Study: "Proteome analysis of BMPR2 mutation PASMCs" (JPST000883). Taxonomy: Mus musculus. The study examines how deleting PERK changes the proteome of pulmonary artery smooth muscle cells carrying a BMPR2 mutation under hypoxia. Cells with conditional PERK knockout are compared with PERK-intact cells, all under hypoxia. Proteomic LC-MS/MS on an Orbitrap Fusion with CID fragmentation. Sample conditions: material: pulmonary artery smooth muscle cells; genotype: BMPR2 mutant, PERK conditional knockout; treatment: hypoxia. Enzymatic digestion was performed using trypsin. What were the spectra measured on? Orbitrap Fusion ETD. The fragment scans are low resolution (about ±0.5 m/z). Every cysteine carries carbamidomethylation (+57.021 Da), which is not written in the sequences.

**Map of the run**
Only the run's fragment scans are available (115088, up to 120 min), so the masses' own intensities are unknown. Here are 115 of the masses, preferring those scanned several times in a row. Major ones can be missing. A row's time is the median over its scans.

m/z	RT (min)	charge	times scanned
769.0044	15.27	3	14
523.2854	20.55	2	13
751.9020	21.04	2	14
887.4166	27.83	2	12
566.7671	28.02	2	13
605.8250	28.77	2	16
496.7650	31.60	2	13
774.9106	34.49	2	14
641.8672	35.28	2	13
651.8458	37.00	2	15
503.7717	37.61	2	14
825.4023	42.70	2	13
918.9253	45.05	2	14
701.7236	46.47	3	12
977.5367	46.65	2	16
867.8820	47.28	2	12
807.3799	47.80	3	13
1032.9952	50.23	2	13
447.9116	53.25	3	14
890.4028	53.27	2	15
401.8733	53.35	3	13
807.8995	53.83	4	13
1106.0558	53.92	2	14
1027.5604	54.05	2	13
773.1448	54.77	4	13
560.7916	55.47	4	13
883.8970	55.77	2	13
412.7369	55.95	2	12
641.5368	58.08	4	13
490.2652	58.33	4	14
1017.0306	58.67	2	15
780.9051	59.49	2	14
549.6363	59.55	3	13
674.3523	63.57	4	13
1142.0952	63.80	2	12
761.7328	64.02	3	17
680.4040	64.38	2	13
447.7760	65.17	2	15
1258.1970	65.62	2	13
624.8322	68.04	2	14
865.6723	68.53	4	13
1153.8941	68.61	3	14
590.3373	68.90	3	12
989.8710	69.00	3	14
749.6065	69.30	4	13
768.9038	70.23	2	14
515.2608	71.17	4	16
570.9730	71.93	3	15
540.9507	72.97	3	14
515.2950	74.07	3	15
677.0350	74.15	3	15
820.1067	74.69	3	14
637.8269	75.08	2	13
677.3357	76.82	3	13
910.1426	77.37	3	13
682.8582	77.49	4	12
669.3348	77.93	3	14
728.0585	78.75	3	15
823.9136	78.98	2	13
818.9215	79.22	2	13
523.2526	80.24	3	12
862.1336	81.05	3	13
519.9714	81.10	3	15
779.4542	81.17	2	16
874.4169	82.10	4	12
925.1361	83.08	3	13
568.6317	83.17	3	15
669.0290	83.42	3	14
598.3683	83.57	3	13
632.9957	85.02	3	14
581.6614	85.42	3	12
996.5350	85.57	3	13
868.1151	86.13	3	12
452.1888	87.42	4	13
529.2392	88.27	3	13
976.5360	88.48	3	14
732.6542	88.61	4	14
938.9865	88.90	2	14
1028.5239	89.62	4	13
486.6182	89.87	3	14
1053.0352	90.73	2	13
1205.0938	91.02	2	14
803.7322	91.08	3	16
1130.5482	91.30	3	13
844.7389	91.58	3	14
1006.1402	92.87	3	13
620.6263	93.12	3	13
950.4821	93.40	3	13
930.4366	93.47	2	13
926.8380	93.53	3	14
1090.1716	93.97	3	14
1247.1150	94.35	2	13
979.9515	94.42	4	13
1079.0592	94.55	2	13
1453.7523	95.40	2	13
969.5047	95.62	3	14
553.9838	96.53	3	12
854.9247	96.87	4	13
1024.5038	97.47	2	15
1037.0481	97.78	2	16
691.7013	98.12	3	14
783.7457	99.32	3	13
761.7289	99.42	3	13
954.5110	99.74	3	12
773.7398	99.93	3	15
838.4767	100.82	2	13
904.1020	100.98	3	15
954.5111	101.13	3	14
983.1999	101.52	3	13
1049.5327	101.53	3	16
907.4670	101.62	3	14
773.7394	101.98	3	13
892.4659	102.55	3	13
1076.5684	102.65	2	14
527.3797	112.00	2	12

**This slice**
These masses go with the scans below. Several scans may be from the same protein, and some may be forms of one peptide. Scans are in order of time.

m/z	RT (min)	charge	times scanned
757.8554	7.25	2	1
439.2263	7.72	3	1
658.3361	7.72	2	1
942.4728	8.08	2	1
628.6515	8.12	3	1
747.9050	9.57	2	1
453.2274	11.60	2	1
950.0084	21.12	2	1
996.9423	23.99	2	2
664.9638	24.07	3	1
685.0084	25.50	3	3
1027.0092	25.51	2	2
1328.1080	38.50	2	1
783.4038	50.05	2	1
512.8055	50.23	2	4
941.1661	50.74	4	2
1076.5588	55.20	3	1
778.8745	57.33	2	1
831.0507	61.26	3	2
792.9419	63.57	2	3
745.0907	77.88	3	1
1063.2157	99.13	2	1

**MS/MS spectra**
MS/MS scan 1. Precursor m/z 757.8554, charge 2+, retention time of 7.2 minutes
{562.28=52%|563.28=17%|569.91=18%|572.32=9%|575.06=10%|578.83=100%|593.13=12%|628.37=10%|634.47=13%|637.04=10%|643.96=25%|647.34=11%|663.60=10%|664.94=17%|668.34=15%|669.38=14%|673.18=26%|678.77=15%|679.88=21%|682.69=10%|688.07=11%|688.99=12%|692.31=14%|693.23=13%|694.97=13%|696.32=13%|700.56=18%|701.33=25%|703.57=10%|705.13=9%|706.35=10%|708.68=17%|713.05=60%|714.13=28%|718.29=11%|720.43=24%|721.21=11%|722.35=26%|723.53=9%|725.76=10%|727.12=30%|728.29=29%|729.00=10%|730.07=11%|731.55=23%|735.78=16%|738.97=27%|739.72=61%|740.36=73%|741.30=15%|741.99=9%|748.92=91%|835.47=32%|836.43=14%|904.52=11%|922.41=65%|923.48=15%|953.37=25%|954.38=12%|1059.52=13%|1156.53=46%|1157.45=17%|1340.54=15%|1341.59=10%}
Fragment ions:
y11++	578.83
precursor-H2O++	748.92
y9	922.41
y5	562.28
y11	1156.53
y8	835.47
b10	953.37
y5 13C	563.28
y11 13C	1157.45
y13++	678.77
y9 13C	923.48
b14	1340.54
y8 13C	836.43
y10	1059.52
b6	593.13
b10 13C	954.38
b14 13C	1341.59
Proposed sequence: GTAEPHSASDAGMKR
P(correct): 99%
Other candidates: none close

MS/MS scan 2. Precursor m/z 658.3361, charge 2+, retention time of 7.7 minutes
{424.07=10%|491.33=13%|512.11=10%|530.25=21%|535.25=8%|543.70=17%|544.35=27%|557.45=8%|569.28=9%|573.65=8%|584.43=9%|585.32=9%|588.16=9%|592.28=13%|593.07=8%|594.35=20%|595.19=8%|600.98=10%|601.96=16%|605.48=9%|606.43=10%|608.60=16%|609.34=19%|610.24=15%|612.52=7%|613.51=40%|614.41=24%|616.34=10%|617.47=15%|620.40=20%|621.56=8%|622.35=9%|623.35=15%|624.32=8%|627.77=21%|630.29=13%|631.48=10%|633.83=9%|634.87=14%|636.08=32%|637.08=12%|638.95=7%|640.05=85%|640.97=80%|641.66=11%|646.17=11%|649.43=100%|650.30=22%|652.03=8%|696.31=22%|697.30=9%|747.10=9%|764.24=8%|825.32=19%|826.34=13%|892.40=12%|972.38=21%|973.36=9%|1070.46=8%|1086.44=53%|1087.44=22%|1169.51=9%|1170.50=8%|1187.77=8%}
Fragment ions:
precursor-H2O++	649.43
y9	1086.44
y6	696.31
y9 13C	1087.44
y8	972.38
b5	620.40
y7	825.32
y5	609.34
y9++	543.70
b4	491.33
y5-NH3 or a5	592.28
b8	892.40
y3	424.07
y6 13C	697.30
y8 13C	973.36
b10	1169.51
b5 13C	621.56
b10 13C	1170.50
b7	764.24
y4-NH3	535.25
Proposed sequence: TKNFESGKNYK
P(correct): 99%
Other candidates: none close

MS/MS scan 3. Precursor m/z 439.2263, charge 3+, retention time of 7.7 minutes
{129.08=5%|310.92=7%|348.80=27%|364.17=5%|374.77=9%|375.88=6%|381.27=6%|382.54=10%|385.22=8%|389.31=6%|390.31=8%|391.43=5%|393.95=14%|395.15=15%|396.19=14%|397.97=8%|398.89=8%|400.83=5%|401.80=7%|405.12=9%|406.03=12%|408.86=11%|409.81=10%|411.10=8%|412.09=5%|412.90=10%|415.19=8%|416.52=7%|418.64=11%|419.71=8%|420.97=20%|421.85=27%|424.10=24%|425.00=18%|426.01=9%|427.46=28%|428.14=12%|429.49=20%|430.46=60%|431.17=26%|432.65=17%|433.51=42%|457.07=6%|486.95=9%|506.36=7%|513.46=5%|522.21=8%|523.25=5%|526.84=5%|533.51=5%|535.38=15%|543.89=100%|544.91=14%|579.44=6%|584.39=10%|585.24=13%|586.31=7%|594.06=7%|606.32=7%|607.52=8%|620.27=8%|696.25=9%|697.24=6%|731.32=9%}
The same neutral mass as scan 2, at another charge and at about the same time. Recurring here: scan 2's b5, y3, y6 and y9++.
Fragment ions:
y9++	543.89
precursor-H2O+++	433.51
y6++	348.80
y3	424.10
b10++	585.24
b7++	382.54
y6	696.25
y8++	486.95
b5	620.27
y1-H2O	129.08
Proposed sequence: TKNFESGKNYK
P(correct): 99%
Other candidates: none close

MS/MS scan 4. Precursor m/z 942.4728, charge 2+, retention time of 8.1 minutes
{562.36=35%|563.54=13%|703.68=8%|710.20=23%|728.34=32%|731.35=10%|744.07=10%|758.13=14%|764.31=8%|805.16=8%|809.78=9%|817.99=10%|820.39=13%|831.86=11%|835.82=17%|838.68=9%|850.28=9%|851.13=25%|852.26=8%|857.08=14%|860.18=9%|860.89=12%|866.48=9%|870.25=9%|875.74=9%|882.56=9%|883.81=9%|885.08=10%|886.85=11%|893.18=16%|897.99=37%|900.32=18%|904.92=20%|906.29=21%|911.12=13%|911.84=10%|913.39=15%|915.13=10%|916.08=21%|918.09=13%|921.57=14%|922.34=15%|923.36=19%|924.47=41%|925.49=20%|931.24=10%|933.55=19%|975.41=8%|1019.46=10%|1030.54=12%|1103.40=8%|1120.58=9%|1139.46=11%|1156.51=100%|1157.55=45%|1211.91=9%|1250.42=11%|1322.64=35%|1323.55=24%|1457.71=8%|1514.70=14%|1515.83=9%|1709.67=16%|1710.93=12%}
Relative to scan 1, the neutral mass is about 369.23 Da heavier. Recurring here: scan 1's y5, y9 and y11. Moved by the same mass: scan 1's b10 to 1322.64 (b14 here), b14 to 1709.67 (b18 here).
Fragment ions:
y11	1156.51
y11 13C	1157.55
b14	1322.64
y5	562.36
b8	728.34
b14 13C	1323.55
b8-H2O	710.20
precursor-H2O++	933.55
b18	1709.67
y9	922.34
y15++	758.13
y15	1514.70
y5 13C	563.54
y11-NH3	1139.46
b12	1120.58
y15 13C	1515.83
y14	1457.71
y7	764.31
Proposed sequence: LAGKGTAEPHSASDAGMKR
P(correct): 99%
Other candidates: none close

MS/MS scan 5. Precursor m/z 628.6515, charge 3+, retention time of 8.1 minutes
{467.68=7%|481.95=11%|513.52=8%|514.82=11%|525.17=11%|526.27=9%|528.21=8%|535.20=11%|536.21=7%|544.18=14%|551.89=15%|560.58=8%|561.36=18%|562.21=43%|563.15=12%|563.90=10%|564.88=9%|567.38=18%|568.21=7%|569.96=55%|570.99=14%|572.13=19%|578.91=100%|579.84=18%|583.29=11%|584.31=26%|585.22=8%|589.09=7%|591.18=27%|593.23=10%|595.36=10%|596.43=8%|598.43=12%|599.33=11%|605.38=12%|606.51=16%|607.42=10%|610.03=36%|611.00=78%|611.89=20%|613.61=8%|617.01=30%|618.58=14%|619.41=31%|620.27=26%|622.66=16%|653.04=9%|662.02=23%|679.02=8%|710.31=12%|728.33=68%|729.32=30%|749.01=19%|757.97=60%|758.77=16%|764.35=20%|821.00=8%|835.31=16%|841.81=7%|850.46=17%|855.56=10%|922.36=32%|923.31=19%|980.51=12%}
Same neutral mass as scan 4, in a different charge state and at about the same time. Shared peaks include that scan's b8, y5, y7, y9 and y15++.
Fragment ions:
y11++	578.91
b8	728.33
y15++	757.97
y5	562.21
y9	922.36
b14++	662.02
y7	764.35
y9 13C	923.31
y17++	850.46
y8	835.31
b8-H2O	710.31
y5 13C	563.15
b11++	525.17
b10++	481.95
b18++	855.56
b6	528.21
y13++	679.02
Proposed sequence: LAGKGTAEPHSASDAGMKR
P(correct): 99%
Other candidates: none close

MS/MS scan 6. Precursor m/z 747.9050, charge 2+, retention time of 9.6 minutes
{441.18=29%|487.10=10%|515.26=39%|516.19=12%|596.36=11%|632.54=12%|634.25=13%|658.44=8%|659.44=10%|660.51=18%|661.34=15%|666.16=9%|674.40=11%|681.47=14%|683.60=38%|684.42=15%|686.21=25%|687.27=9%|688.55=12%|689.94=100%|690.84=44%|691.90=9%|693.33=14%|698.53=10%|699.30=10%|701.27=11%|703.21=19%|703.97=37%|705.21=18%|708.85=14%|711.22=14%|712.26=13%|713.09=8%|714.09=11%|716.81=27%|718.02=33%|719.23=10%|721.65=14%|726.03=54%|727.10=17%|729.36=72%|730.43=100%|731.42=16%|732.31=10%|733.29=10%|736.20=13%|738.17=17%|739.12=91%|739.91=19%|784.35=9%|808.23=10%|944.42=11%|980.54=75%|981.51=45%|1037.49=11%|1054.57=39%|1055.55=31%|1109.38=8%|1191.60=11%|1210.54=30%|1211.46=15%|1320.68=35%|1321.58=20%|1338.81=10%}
Fragment ions:
precursor-H2O++	739.12
y8	980.54
y8 13C	981.51
b4	515.26
b9	1054.57
b11	1320.68
b9 13C	1055.55
y10	1210.54
y3	441.18
b11 13C	1321.58
y10 13C	1211.46
b6-H2O	693.33
b4 13C	516.19
b10	1191.60
b9-NH3	1037.49
y6	784.35
Proposed sequence: KRTEPVTLEHER
P(correct): 98%
Other candidates: none close

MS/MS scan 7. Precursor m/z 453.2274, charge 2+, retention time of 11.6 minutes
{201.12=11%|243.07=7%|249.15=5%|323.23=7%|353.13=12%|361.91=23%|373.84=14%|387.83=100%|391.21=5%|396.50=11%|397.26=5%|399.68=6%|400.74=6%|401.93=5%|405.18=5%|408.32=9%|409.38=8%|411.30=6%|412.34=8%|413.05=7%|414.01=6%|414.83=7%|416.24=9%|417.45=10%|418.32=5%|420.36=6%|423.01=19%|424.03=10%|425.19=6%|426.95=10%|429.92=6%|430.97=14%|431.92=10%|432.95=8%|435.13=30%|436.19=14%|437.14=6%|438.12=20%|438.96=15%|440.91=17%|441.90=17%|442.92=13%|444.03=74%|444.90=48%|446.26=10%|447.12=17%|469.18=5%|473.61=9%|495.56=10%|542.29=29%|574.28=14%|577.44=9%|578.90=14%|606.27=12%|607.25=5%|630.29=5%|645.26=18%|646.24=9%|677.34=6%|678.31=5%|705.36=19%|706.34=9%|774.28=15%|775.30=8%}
Fragment ions:
b7++	387.83
precursor-H2O++	444.03
y6	705.36
b6	645.26
b7	774.28
b5	574.28
y6++	353.13
y5	606.27
b2	201.12
b6 13C	646.24
y6 13C	706.34
b7 13C	775.30
y2-H2O	243.07
y4	469.18
y5 13C	607.25
Proposed sequence: AEVHHAEL
P(correct): 95%
Other candidates: none close

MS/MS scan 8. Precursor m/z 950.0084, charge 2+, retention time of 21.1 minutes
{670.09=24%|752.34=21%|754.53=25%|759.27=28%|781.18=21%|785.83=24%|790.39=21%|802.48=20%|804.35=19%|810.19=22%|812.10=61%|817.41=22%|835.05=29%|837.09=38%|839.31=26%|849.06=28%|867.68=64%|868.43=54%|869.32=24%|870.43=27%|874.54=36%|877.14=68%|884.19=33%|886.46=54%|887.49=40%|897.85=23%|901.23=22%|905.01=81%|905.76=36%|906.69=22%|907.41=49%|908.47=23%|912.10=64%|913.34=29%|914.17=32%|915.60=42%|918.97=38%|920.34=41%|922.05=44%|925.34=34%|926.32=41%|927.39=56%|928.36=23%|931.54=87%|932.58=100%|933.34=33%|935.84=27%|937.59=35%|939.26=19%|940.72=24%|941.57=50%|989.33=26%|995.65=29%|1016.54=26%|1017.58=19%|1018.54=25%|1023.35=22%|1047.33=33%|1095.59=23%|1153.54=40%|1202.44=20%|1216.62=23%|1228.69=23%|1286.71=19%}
Fragment ions:
b9	1153.54
b6	759.27
b7-NH3	870.43
b8	1016.54
b8 13C	1017.58
Proposed sequence: LRENVFQEHQTLKEK
P(correct): 90%
Other candidates: none close

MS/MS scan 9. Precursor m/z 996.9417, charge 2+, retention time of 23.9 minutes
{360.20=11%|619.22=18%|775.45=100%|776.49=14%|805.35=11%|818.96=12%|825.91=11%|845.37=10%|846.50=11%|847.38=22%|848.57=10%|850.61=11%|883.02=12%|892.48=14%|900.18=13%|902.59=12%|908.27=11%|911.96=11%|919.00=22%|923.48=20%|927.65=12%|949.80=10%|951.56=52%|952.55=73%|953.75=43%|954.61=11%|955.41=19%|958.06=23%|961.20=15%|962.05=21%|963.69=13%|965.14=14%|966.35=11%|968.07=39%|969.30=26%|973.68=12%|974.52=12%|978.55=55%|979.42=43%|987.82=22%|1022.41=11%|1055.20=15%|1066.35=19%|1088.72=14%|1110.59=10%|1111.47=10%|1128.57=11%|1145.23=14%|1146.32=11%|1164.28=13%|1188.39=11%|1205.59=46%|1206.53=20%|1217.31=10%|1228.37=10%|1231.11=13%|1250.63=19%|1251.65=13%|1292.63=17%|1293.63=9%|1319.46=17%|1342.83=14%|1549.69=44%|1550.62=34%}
Fragment ions:
y14++	775.45
y11	1205.59
y14	1549.69
y14 13C	1550.62
precursor-H2O++	987.82
y11 13C	1206.53
y5	619.22
y12	1292.63
y8	892.48
y15++	825.91
y3	360.20
y17++	911.96
b12	1188.39
y7	805.35
y12 13C	1293.63
Proposed sequence: VADGTPCSPDTSSVCVQGR
P(correct): 99%
Other candidates: none close

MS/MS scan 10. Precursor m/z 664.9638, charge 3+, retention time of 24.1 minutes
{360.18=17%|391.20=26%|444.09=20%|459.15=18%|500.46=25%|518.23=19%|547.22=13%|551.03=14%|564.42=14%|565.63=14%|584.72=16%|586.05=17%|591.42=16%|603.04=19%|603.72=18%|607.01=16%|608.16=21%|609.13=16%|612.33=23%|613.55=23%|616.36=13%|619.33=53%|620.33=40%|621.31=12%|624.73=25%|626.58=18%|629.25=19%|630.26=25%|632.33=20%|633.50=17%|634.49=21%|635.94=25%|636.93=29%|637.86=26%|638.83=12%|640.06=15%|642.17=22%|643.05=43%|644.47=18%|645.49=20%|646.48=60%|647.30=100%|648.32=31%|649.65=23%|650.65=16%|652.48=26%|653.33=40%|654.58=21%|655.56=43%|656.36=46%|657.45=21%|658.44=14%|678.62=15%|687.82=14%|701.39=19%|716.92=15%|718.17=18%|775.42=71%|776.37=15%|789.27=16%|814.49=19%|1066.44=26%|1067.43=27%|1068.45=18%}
Same neutral mass as scan 9, at another charge and at about the same time. The peaks in common include that scan's y3, y5 and y14++.
Fragment ions:
y14++	775.42
y5	619.33
b5	444.09
b7	701.39
y4	459.15
y3	360.18
b14++	687.82
Proposed sequence: VADGTPCSPDTSSVCVQGR
P(correct): 90%
Other candidates: none close

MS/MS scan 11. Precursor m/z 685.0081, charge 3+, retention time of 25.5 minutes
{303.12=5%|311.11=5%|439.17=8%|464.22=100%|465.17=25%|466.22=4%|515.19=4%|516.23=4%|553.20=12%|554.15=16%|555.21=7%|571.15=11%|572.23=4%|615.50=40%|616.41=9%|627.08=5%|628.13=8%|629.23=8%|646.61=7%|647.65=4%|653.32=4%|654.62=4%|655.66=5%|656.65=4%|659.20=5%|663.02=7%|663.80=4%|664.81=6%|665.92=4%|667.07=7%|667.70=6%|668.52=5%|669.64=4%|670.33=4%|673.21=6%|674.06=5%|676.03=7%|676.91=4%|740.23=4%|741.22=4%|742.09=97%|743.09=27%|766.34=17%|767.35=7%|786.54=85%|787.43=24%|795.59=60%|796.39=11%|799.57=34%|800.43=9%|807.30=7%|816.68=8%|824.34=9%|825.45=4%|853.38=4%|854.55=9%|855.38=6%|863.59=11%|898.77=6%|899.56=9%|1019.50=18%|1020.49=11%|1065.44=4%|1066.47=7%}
Fragment ions:
y4	464.22
y15++	742.09
b17-H2O++	786.54
b17++	795.59
y12++	615.50
y16++	799.57
y4 13C	465.17
b6-NH3	554.15
b6-H2O	553.20
b6	571.15
y17++ or b19-H2O++	863.59
y17-H2O++	854.55
b9	824.34
b5-NH3	439.17
b9-NH3	807.30
b6-NH3 13C	555.21
y13++	664.81
b4-NH3	311.11
b9 13C	825.45
b6 13C	572.23
Proposed sequence: QGAAQDPGVPGVRPSGDPGYK
P(correct): 90%
Other candidates: none close

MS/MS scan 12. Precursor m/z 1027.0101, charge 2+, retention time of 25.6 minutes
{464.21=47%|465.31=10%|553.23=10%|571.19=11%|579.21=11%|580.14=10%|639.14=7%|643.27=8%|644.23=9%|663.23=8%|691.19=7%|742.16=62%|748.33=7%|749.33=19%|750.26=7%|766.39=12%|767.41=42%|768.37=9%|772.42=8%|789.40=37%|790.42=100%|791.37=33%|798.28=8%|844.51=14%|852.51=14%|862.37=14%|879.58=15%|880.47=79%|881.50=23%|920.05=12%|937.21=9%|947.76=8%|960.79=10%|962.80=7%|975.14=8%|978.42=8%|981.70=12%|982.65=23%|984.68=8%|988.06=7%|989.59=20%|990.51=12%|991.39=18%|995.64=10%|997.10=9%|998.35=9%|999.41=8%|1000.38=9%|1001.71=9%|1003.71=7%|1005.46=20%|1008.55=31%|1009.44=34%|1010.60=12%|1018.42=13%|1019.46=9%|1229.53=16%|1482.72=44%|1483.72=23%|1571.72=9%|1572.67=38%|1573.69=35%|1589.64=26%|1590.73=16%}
The same neutral mass as scan 11, at another charge and at about the same time. Recurring here: scan 11's b6, y4 and y15++.
Fragment ions:
y15++	742.16
y4	464.21
y15	1482.72
b17-NH3	1572.67
b17-NH3 13C	1573.69
b17	1589.64
y15 13C	1483.72
b17 13C	1590.73
y12	1229.53
y5	579.21
b6	571.19
b6-H2O	553.23
y4 13C	465.31
b17-H2O	1571.72
b11	978.42
y20++	962.80
Proposed sequence: QGAAQDPGVPGVRPSGDPGYK
P(correct): 85%
Other candidates: none close

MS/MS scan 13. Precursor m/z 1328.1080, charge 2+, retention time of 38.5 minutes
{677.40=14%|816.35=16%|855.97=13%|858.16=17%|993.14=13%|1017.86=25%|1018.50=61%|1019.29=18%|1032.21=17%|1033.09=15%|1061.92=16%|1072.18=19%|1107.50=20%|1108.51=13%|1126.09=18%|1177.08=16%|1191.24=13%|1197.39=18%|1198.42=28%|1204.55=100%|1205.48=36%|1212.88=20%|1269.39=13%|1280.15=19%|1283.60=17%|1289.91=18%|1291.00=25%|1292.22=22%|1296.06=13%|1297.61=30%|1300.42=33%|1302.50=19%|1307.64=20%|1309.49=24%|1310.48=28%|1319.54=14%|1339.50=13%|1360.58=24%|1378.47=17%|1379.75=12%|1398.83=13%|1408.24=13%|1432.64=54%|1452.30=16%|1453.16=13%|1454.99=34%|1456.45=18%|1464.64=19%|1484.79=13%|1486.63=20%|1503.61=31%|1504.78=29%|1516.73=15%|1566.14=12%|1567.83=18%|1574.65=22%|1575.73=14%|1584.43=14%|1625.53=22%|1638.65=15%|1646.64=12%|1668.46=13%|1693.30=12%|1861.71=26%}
Fragment ions:
y10	1204.55
y8	1018.50
y12	1432.64
y10 13C	1205.48
y13	1503.61
y13 13C	1504.78
y14	1574.65
y13-NH3	1486.63
y11-NH3	1302.50
y24++	1177.08
y14 13C	1575.73
y11	1319.54
Proposed sequence: CAASGSSSSGSAAAALDADCSLKQNLR
P(correct): 90%
Other candidates: none close

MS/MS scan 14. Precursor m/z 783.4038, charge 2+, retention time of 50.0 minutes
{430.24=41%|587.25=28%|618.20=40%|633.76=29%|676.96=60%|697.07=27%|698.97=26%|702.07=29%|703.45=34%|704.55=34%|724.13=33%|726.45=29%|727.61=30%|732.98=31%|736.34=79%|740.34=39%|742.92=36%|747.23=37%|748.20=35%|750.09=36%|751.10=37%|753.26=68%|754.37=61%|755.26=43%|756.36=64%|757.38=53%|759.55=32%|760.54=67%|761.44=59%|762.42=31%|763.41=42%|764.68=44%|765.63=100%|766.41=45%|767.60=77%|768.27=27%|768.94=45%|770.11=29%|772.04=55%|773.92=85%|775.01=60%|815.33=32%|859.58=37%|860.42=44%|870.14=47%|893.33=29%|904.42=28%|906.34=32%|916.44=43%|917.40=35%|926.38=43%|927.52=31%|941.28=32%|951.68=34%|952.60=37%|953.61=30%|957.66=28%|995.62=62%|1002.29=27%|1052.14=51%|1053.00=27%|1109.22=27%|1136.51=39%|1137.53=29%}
Fragment ions:
y9	926.38
y4	430.24
y6	618.20
b11	1136.51
y9 13C	927.52
b11 13C	1137.53
y13++	633.76
Proposed sequence: WLVAGLGNHGMPGTR
P(correct): 90%
Other candidates: none close

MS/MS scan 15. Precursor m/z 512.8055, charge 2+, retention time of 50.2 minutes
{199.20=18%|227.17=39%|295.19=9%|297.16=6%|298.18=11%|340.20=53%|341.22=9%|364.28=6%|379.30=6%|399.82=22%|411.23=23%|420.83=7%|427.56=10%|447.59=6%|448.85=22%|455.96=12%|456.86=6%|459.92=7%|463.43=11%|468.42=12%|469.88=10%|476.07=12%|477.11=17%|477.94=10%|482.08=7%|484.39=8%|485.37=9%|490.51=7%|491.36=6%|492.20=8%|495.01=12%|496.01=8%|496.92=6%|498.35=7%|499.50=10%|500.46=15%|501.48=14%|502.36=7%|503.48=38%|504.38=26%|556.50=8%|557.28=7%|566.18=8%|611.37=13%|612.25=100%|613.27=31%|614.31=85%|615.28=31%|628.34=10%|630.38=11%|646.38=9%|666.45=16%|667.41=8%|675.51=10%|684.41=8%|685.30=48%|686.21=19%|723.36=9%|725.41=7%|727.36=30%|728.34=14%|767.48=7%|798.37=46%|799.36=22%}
Fragment ions:
b3	340.20
y7	685.30
y8	798.37
b2	227.17
precursor-H2O++	503.48
y8++	399.82
y8 13C	799.36
y7 13C	686.21
a2	199.20
b5	566.18
Proposed sequence: IILPESAPGK
P(correct): 90%
Other candidates: none close

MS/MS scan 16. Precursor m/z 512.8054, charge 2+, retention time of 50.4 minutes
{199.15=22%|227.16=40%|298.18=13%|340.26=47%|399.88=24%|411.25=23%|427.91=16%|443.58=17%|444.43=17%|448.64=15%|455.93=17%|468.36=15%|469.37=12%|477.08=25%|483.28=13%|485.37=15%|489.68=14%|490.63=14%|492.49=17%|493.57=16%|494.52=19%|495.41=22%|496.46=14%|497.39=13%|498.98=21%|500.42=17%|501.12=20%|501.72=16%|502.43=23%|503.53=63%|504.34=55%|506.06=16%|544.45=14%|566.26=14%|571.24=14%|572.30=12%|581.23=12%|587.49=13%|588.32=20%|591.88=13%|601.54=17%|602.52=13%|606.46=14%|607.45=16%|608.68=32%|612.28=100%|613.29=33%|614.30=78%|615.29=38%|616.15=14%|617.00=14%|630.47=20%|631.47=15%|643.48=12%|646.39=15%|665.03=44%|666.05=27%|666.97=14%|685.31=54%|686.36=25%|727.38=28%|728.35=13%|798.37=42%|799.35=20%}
Same precursor as scan 15 and at about the same time. Shared peaks include scan 15's b2, b3, b5, y7, y8 and y8++.
Fragment ions:
precursor-H2O++	503.53
y7	685.31
b3	340.26
y8	798.37
b2	227.16
y7 13C	686.36
y8++	399.88
a2	199.15
y6	588.32
y8 13C	799.35
b5	566.26
y6-NH3	571.24
Proposed sequence: IILPESAPGK
P(correct): 95%
Other candidates: none close

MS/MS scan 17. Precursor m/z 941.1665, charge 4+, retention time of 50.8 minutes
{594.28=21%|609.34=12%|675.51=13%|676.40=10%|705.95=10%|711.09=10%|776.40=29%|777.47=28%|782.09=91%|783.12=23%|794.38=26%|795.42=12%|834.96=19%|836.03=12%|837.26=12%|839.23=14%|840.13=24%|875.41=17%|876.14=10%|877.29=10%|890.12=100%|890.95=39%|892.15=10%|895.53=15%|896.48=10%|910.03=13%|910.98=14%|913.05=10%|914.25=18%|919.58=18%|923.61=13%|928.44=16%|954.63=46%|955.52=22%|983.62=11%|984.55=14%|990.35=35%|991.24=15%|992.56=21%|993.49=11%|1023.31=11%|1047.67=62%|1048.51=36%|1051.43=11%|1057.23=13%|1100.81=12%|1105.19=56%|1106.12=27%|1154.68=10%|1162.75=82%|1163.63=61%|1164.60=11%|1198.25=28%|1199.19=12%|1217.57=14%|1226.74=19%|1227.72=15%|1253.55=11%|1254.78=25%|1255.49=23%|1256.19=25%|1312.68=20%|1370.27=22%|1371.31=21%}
Fragment ions:
y15++	890.12
y13++	782.09
y19++	1162.75
y17++	1047.67
y18++	1105.19
y16++	954.63
y8	990.35
y6	776.40
b9	794.38
y24++	1370.27
b7	594.28
b20++	992.56
y23++	1312.68
y21++	1226.74
b18++	834.96
y7	875.41
b10	895.53
y8 13C	991.24
b9 13C	795.42
b13	1253.55
b10 13C	896.48
Proposed sequence: ASAGHAVSITQDDGGADDWETDPDFVNDVSEKEQR
P(correct): 99%
Other candidates: none close

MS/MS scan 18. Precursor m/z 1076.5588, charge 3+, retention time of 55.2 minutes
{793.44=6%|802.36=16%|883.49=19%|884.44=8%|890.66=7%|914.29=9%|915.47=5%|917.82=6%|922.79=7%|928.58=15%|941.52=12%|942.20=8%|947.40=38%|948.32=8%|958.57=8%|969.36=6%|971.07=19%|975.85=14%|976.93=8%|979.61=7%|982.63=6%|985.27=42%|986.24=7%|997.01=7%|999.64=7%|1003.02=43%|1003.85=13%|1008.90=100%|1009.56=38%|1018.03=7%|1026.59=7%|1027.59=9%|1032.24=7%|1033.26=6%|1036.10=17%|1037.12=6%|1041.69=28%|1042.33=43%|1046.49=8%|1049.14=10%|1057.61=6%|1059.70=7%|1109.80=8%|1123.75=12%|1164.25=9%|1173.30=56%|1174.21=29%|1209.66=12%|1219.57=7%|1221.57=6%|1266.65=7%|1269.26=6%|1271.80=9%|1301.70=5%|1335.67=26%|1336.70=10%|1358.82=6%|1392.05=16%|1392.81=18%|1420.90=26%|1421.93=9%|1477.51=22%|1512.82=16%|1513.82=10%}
Fragment ions:
b21++ or b32+++	1008.90
b24++	1173.30
b31+++	985.27
b30+++	947.40
b33+++	1041.69
y10	883.49
b29++	1392.05
b17++	802.36
b23++	1123.75
b24-H2O++	1164.25
y10 13C	884.44
y11	982.63
b14-H2O	1301.70
Proposed sequence: TPSNLSGEGKGPGHSPVPSQTTEVPVGALGIAVS
P(correct): 60%
Other candidates: none close

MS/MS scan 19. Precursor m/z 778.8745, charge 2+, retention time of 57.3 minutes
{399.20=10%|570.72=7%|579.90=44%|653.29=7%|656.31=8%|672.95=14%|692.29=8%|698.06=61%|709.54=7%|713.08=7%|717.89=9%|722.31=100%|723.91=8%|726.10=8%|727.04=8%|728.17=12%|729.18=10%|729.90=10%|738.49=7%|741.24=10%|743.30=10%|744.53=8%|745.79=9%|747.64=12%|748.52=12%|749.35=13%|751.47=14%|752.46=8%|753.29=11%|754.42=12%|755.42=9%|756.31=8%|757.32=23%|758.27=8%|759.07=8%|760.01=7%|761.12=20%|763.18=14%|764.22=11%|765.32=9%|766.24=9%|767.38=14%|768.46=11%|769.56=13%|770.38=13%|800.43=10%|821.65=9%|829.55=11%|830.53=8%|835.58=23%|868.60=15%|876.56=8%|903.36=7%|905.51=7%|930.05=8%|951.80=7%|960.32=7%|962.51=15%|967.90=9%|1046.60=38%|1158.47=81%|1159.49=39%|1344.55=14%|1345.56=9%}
Fragment ions:
y9	1158.47
y9++	579.90
y9 13C	1159.49
b7	757.32
y11++	672.95
y11	1344.55
b4	399.20
y6	800.43
y11 13C	1345.56
b7 13C	758.27
y7	960.32
y5	653.29
y9-H2O++	570.72
Proposed sequence: VLGEPTCFSDYIR
P(correct): 99%
Other candidates: none close

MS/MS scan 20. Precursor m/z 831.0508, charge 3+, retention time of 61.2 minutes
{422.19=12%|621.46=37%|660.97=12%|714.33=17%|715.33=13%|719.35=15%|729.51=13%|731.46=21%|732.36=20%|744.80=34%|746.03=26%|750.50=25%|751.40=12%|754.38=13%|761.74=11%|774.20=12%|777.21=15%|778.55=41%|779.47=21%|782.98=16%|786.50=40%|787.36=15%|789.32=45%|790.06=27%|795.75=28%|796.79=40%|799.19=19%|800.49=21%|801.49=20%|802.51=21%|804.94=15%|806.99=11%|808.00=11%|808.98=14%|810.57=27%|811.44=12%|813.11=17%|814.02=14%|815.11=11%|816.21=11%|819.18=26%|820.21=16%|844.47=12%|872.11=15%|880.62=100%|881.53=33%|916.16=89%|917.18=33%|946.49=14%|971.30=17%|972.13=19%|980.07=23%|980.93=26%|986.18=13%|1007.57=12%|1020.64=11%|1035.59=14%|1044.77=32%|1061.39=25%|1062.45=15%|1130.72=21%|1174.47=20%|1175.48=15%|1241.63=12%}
Fragment ions:
y15++	880.62
y16++	916.16
b9	789.32
y13++	786.50
y10++	621.46
y18++	1044.77
y17++	980.07
y6	731.46
y20++	1130.72
b8-H2O or y6-NH3	714.33
y12++	729.51
y7	844.47
y10	1241.63
y8	1007.57
Proposed sequence: SGSGDEQAGMNSEPHYLGILCIR
P(correct): 99%
Other candidates: none close

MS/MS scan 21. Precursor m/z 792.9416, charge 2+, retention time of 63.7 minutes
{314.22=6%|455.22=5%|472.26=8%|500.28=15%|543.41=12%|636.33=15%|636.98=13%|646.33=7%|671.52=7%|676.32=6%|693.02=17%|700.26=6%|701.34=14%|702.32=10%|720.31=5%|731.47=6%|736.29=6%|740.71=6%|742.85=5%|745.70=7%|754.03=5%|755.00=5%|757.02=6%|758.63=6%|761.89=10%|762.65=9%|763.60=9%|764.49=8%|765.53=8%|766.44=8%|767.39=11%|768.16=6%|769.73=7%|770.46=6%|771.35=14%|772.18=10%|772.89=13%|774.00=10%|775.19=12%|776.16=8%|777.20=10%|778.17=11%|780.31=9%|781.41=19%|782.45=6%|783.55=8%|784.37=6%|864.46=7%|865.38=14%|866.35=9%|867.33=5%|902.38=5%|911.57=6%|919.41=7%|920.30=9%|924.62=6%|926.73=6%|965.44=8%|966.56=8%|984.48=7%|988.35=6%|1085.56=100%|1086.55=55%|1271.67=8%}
Fragment ions:
y10	1085.56
y10 13C	1086.55
y12++	693.02
b4	500.28
y11++	636.33
y10++	543.41
y11	1271.67
a4	472.26
y6	646.33
b3	314.22
a8	911.57
Proposed sequence: TVLWPENVSVSVVR
P(correct): 99%
Other candidates: none close

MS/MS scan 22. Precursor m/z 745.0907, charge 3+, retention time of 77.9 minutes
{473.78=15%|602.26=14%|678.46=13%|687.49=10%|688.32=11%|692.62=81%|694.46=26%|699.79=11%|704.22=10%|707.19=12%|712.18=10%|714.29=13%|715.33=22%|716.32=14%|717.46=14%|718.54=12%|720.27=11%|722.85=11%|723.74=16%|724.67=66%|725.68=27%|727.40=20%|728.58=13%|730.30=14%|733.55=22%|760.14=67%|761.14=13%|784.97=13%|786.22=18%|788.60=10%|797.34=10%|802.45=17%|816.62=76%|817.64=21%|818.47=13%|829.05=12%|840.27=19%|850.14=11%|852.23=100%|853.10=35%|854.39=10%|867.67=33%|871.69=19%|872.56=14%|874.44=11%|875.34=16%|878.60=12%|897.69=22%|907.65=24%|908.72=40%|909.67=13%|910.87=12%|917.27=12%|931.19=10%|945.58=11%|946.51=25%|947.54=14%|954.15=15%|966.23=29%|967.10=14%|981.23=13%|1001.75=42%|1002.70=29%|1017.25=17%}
Fragment ions:
y16++	852.23
y15++	816.62
y14++	760.14
y13++	724.67
y19++	1001.75
y17++	908.72
y18++	966.23
b7	715.33
b6	602.26
Proposed sequence: CAADLALAPLGDAQLVLLRPR
P(correct): 90%
Other candidates: none close

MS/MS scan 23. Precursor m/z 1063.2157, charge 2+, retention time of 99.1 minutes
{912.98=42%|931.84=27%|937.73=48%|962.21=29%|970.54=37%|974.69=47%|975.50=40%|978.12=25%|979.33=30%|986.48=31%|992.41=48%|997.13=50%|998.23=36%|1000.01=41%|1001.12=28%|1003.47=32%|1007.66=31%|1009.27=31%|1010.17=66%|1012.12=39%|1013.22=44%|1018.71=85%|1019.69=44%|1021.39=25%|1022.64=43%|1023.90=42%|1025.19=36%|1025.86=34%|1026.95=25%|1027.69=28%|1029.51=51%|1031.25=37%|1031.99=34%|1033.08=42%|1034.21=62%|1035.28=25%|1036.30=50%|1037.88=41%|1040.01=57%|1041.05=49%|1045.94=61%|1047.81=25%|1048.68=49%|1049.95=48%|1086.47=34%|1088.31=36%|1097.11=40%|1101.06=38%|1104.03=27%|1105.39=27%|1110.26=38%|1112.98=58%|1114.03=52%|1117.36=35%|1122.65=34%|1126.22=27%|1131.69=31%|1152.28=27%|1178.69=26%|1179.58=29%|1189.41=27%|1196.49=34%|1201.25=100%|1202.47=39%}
Fragment ions: none
Proposed sequence: unidentified

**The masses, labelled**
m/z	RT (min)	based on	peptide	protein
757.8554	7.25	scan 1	GTAEPHSASDAGMKR	Abhd12
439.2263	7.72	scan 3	TKNFESGKNYK	Snap23
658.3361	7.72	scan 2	TKNFESGKNYK	Snap23
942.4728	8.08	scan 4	LAGKGTAEPHSASDAGMKR	Abhd12
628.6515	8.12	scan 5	LAGKGTAEPHSASDAGMKR	Abhd12
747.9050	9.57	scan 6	KRTEPVTLEHER	Abhd12
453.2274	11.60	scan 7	AEVHHAEL	Sdf2
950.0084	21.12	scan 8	LRENVFQEHQTLKEK	Cttn
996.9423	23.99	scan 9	VADGTPCSPDTSSVCVQGR	Adamts4
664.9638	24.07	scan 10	VADGTPCSPDTSSVCVQGR	Adamts4
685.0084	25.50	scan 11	QGAAQDPGVPGVRPSGDPGYK	Il4r
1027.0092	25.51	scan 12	QGAAQDPGVPGVRPSGDPGYK	Il4r
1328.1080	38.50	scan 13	CAASGSSSSGSAAAALDADCSLKQNLR	Abhd12
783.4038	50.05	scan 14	WLVAGLGNHGMPGTR	Ptrh1
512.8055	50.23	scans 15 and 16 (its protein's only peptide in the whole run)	IILPESAPGK	Akap13 (rests on one peptide)
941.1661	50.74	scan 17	ASAGHAVSITQDDGGADDWETDPDFVNDVSEKEQR	Cttn
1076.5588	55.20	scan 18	TPSNLSGEGKGPGHSPVPSQTTEVPVGALGIAVS (uncertain)	Il4r, if the peptide is right
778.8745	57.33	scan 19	VLGEPTCFSDYIR	Il4r
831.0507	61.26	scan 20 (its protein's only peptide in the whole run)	SGSGDEQAGMNSEPHYLGILCIR	Lhfpl2 (rests on one peptide)
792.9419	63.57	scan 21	TVLWPENVSVSVVR	Il4r
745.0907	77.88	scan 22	CAADLALAPLGDAQLVLLRPR	Ptrh1
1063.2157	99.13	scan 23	no label	-

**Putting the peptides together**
- Scans 1, 4, 5, 6 and 13: 4 peptides of Lysophosphatidylserine lipase ABHD12 (Abhd12, Q99LR1). These scans cover residues 3-60 of its 398 residues.
- Scans 8 and 17: 2 peptides of Src substrate cortactin (Cttn, Q60598). These scans cover residues 4-38 and 58-72 of its 546 residues.
- Scans 11, 12, 19 and 21: 3 peptides of Interleukin-4 receptor subunit alpha (Il4r, P16382). These scans cover residues 28-40, 350-363 and 584-604 of its 810 residues. Scan 18 may belong here too.
- Scans 14 and 22: 2 peptides of Probable peptidyl-tRNA hydrolase (Ptrh1, Q8BW00). These scans cover residues 21-35 and 62-82 of its 204 residues.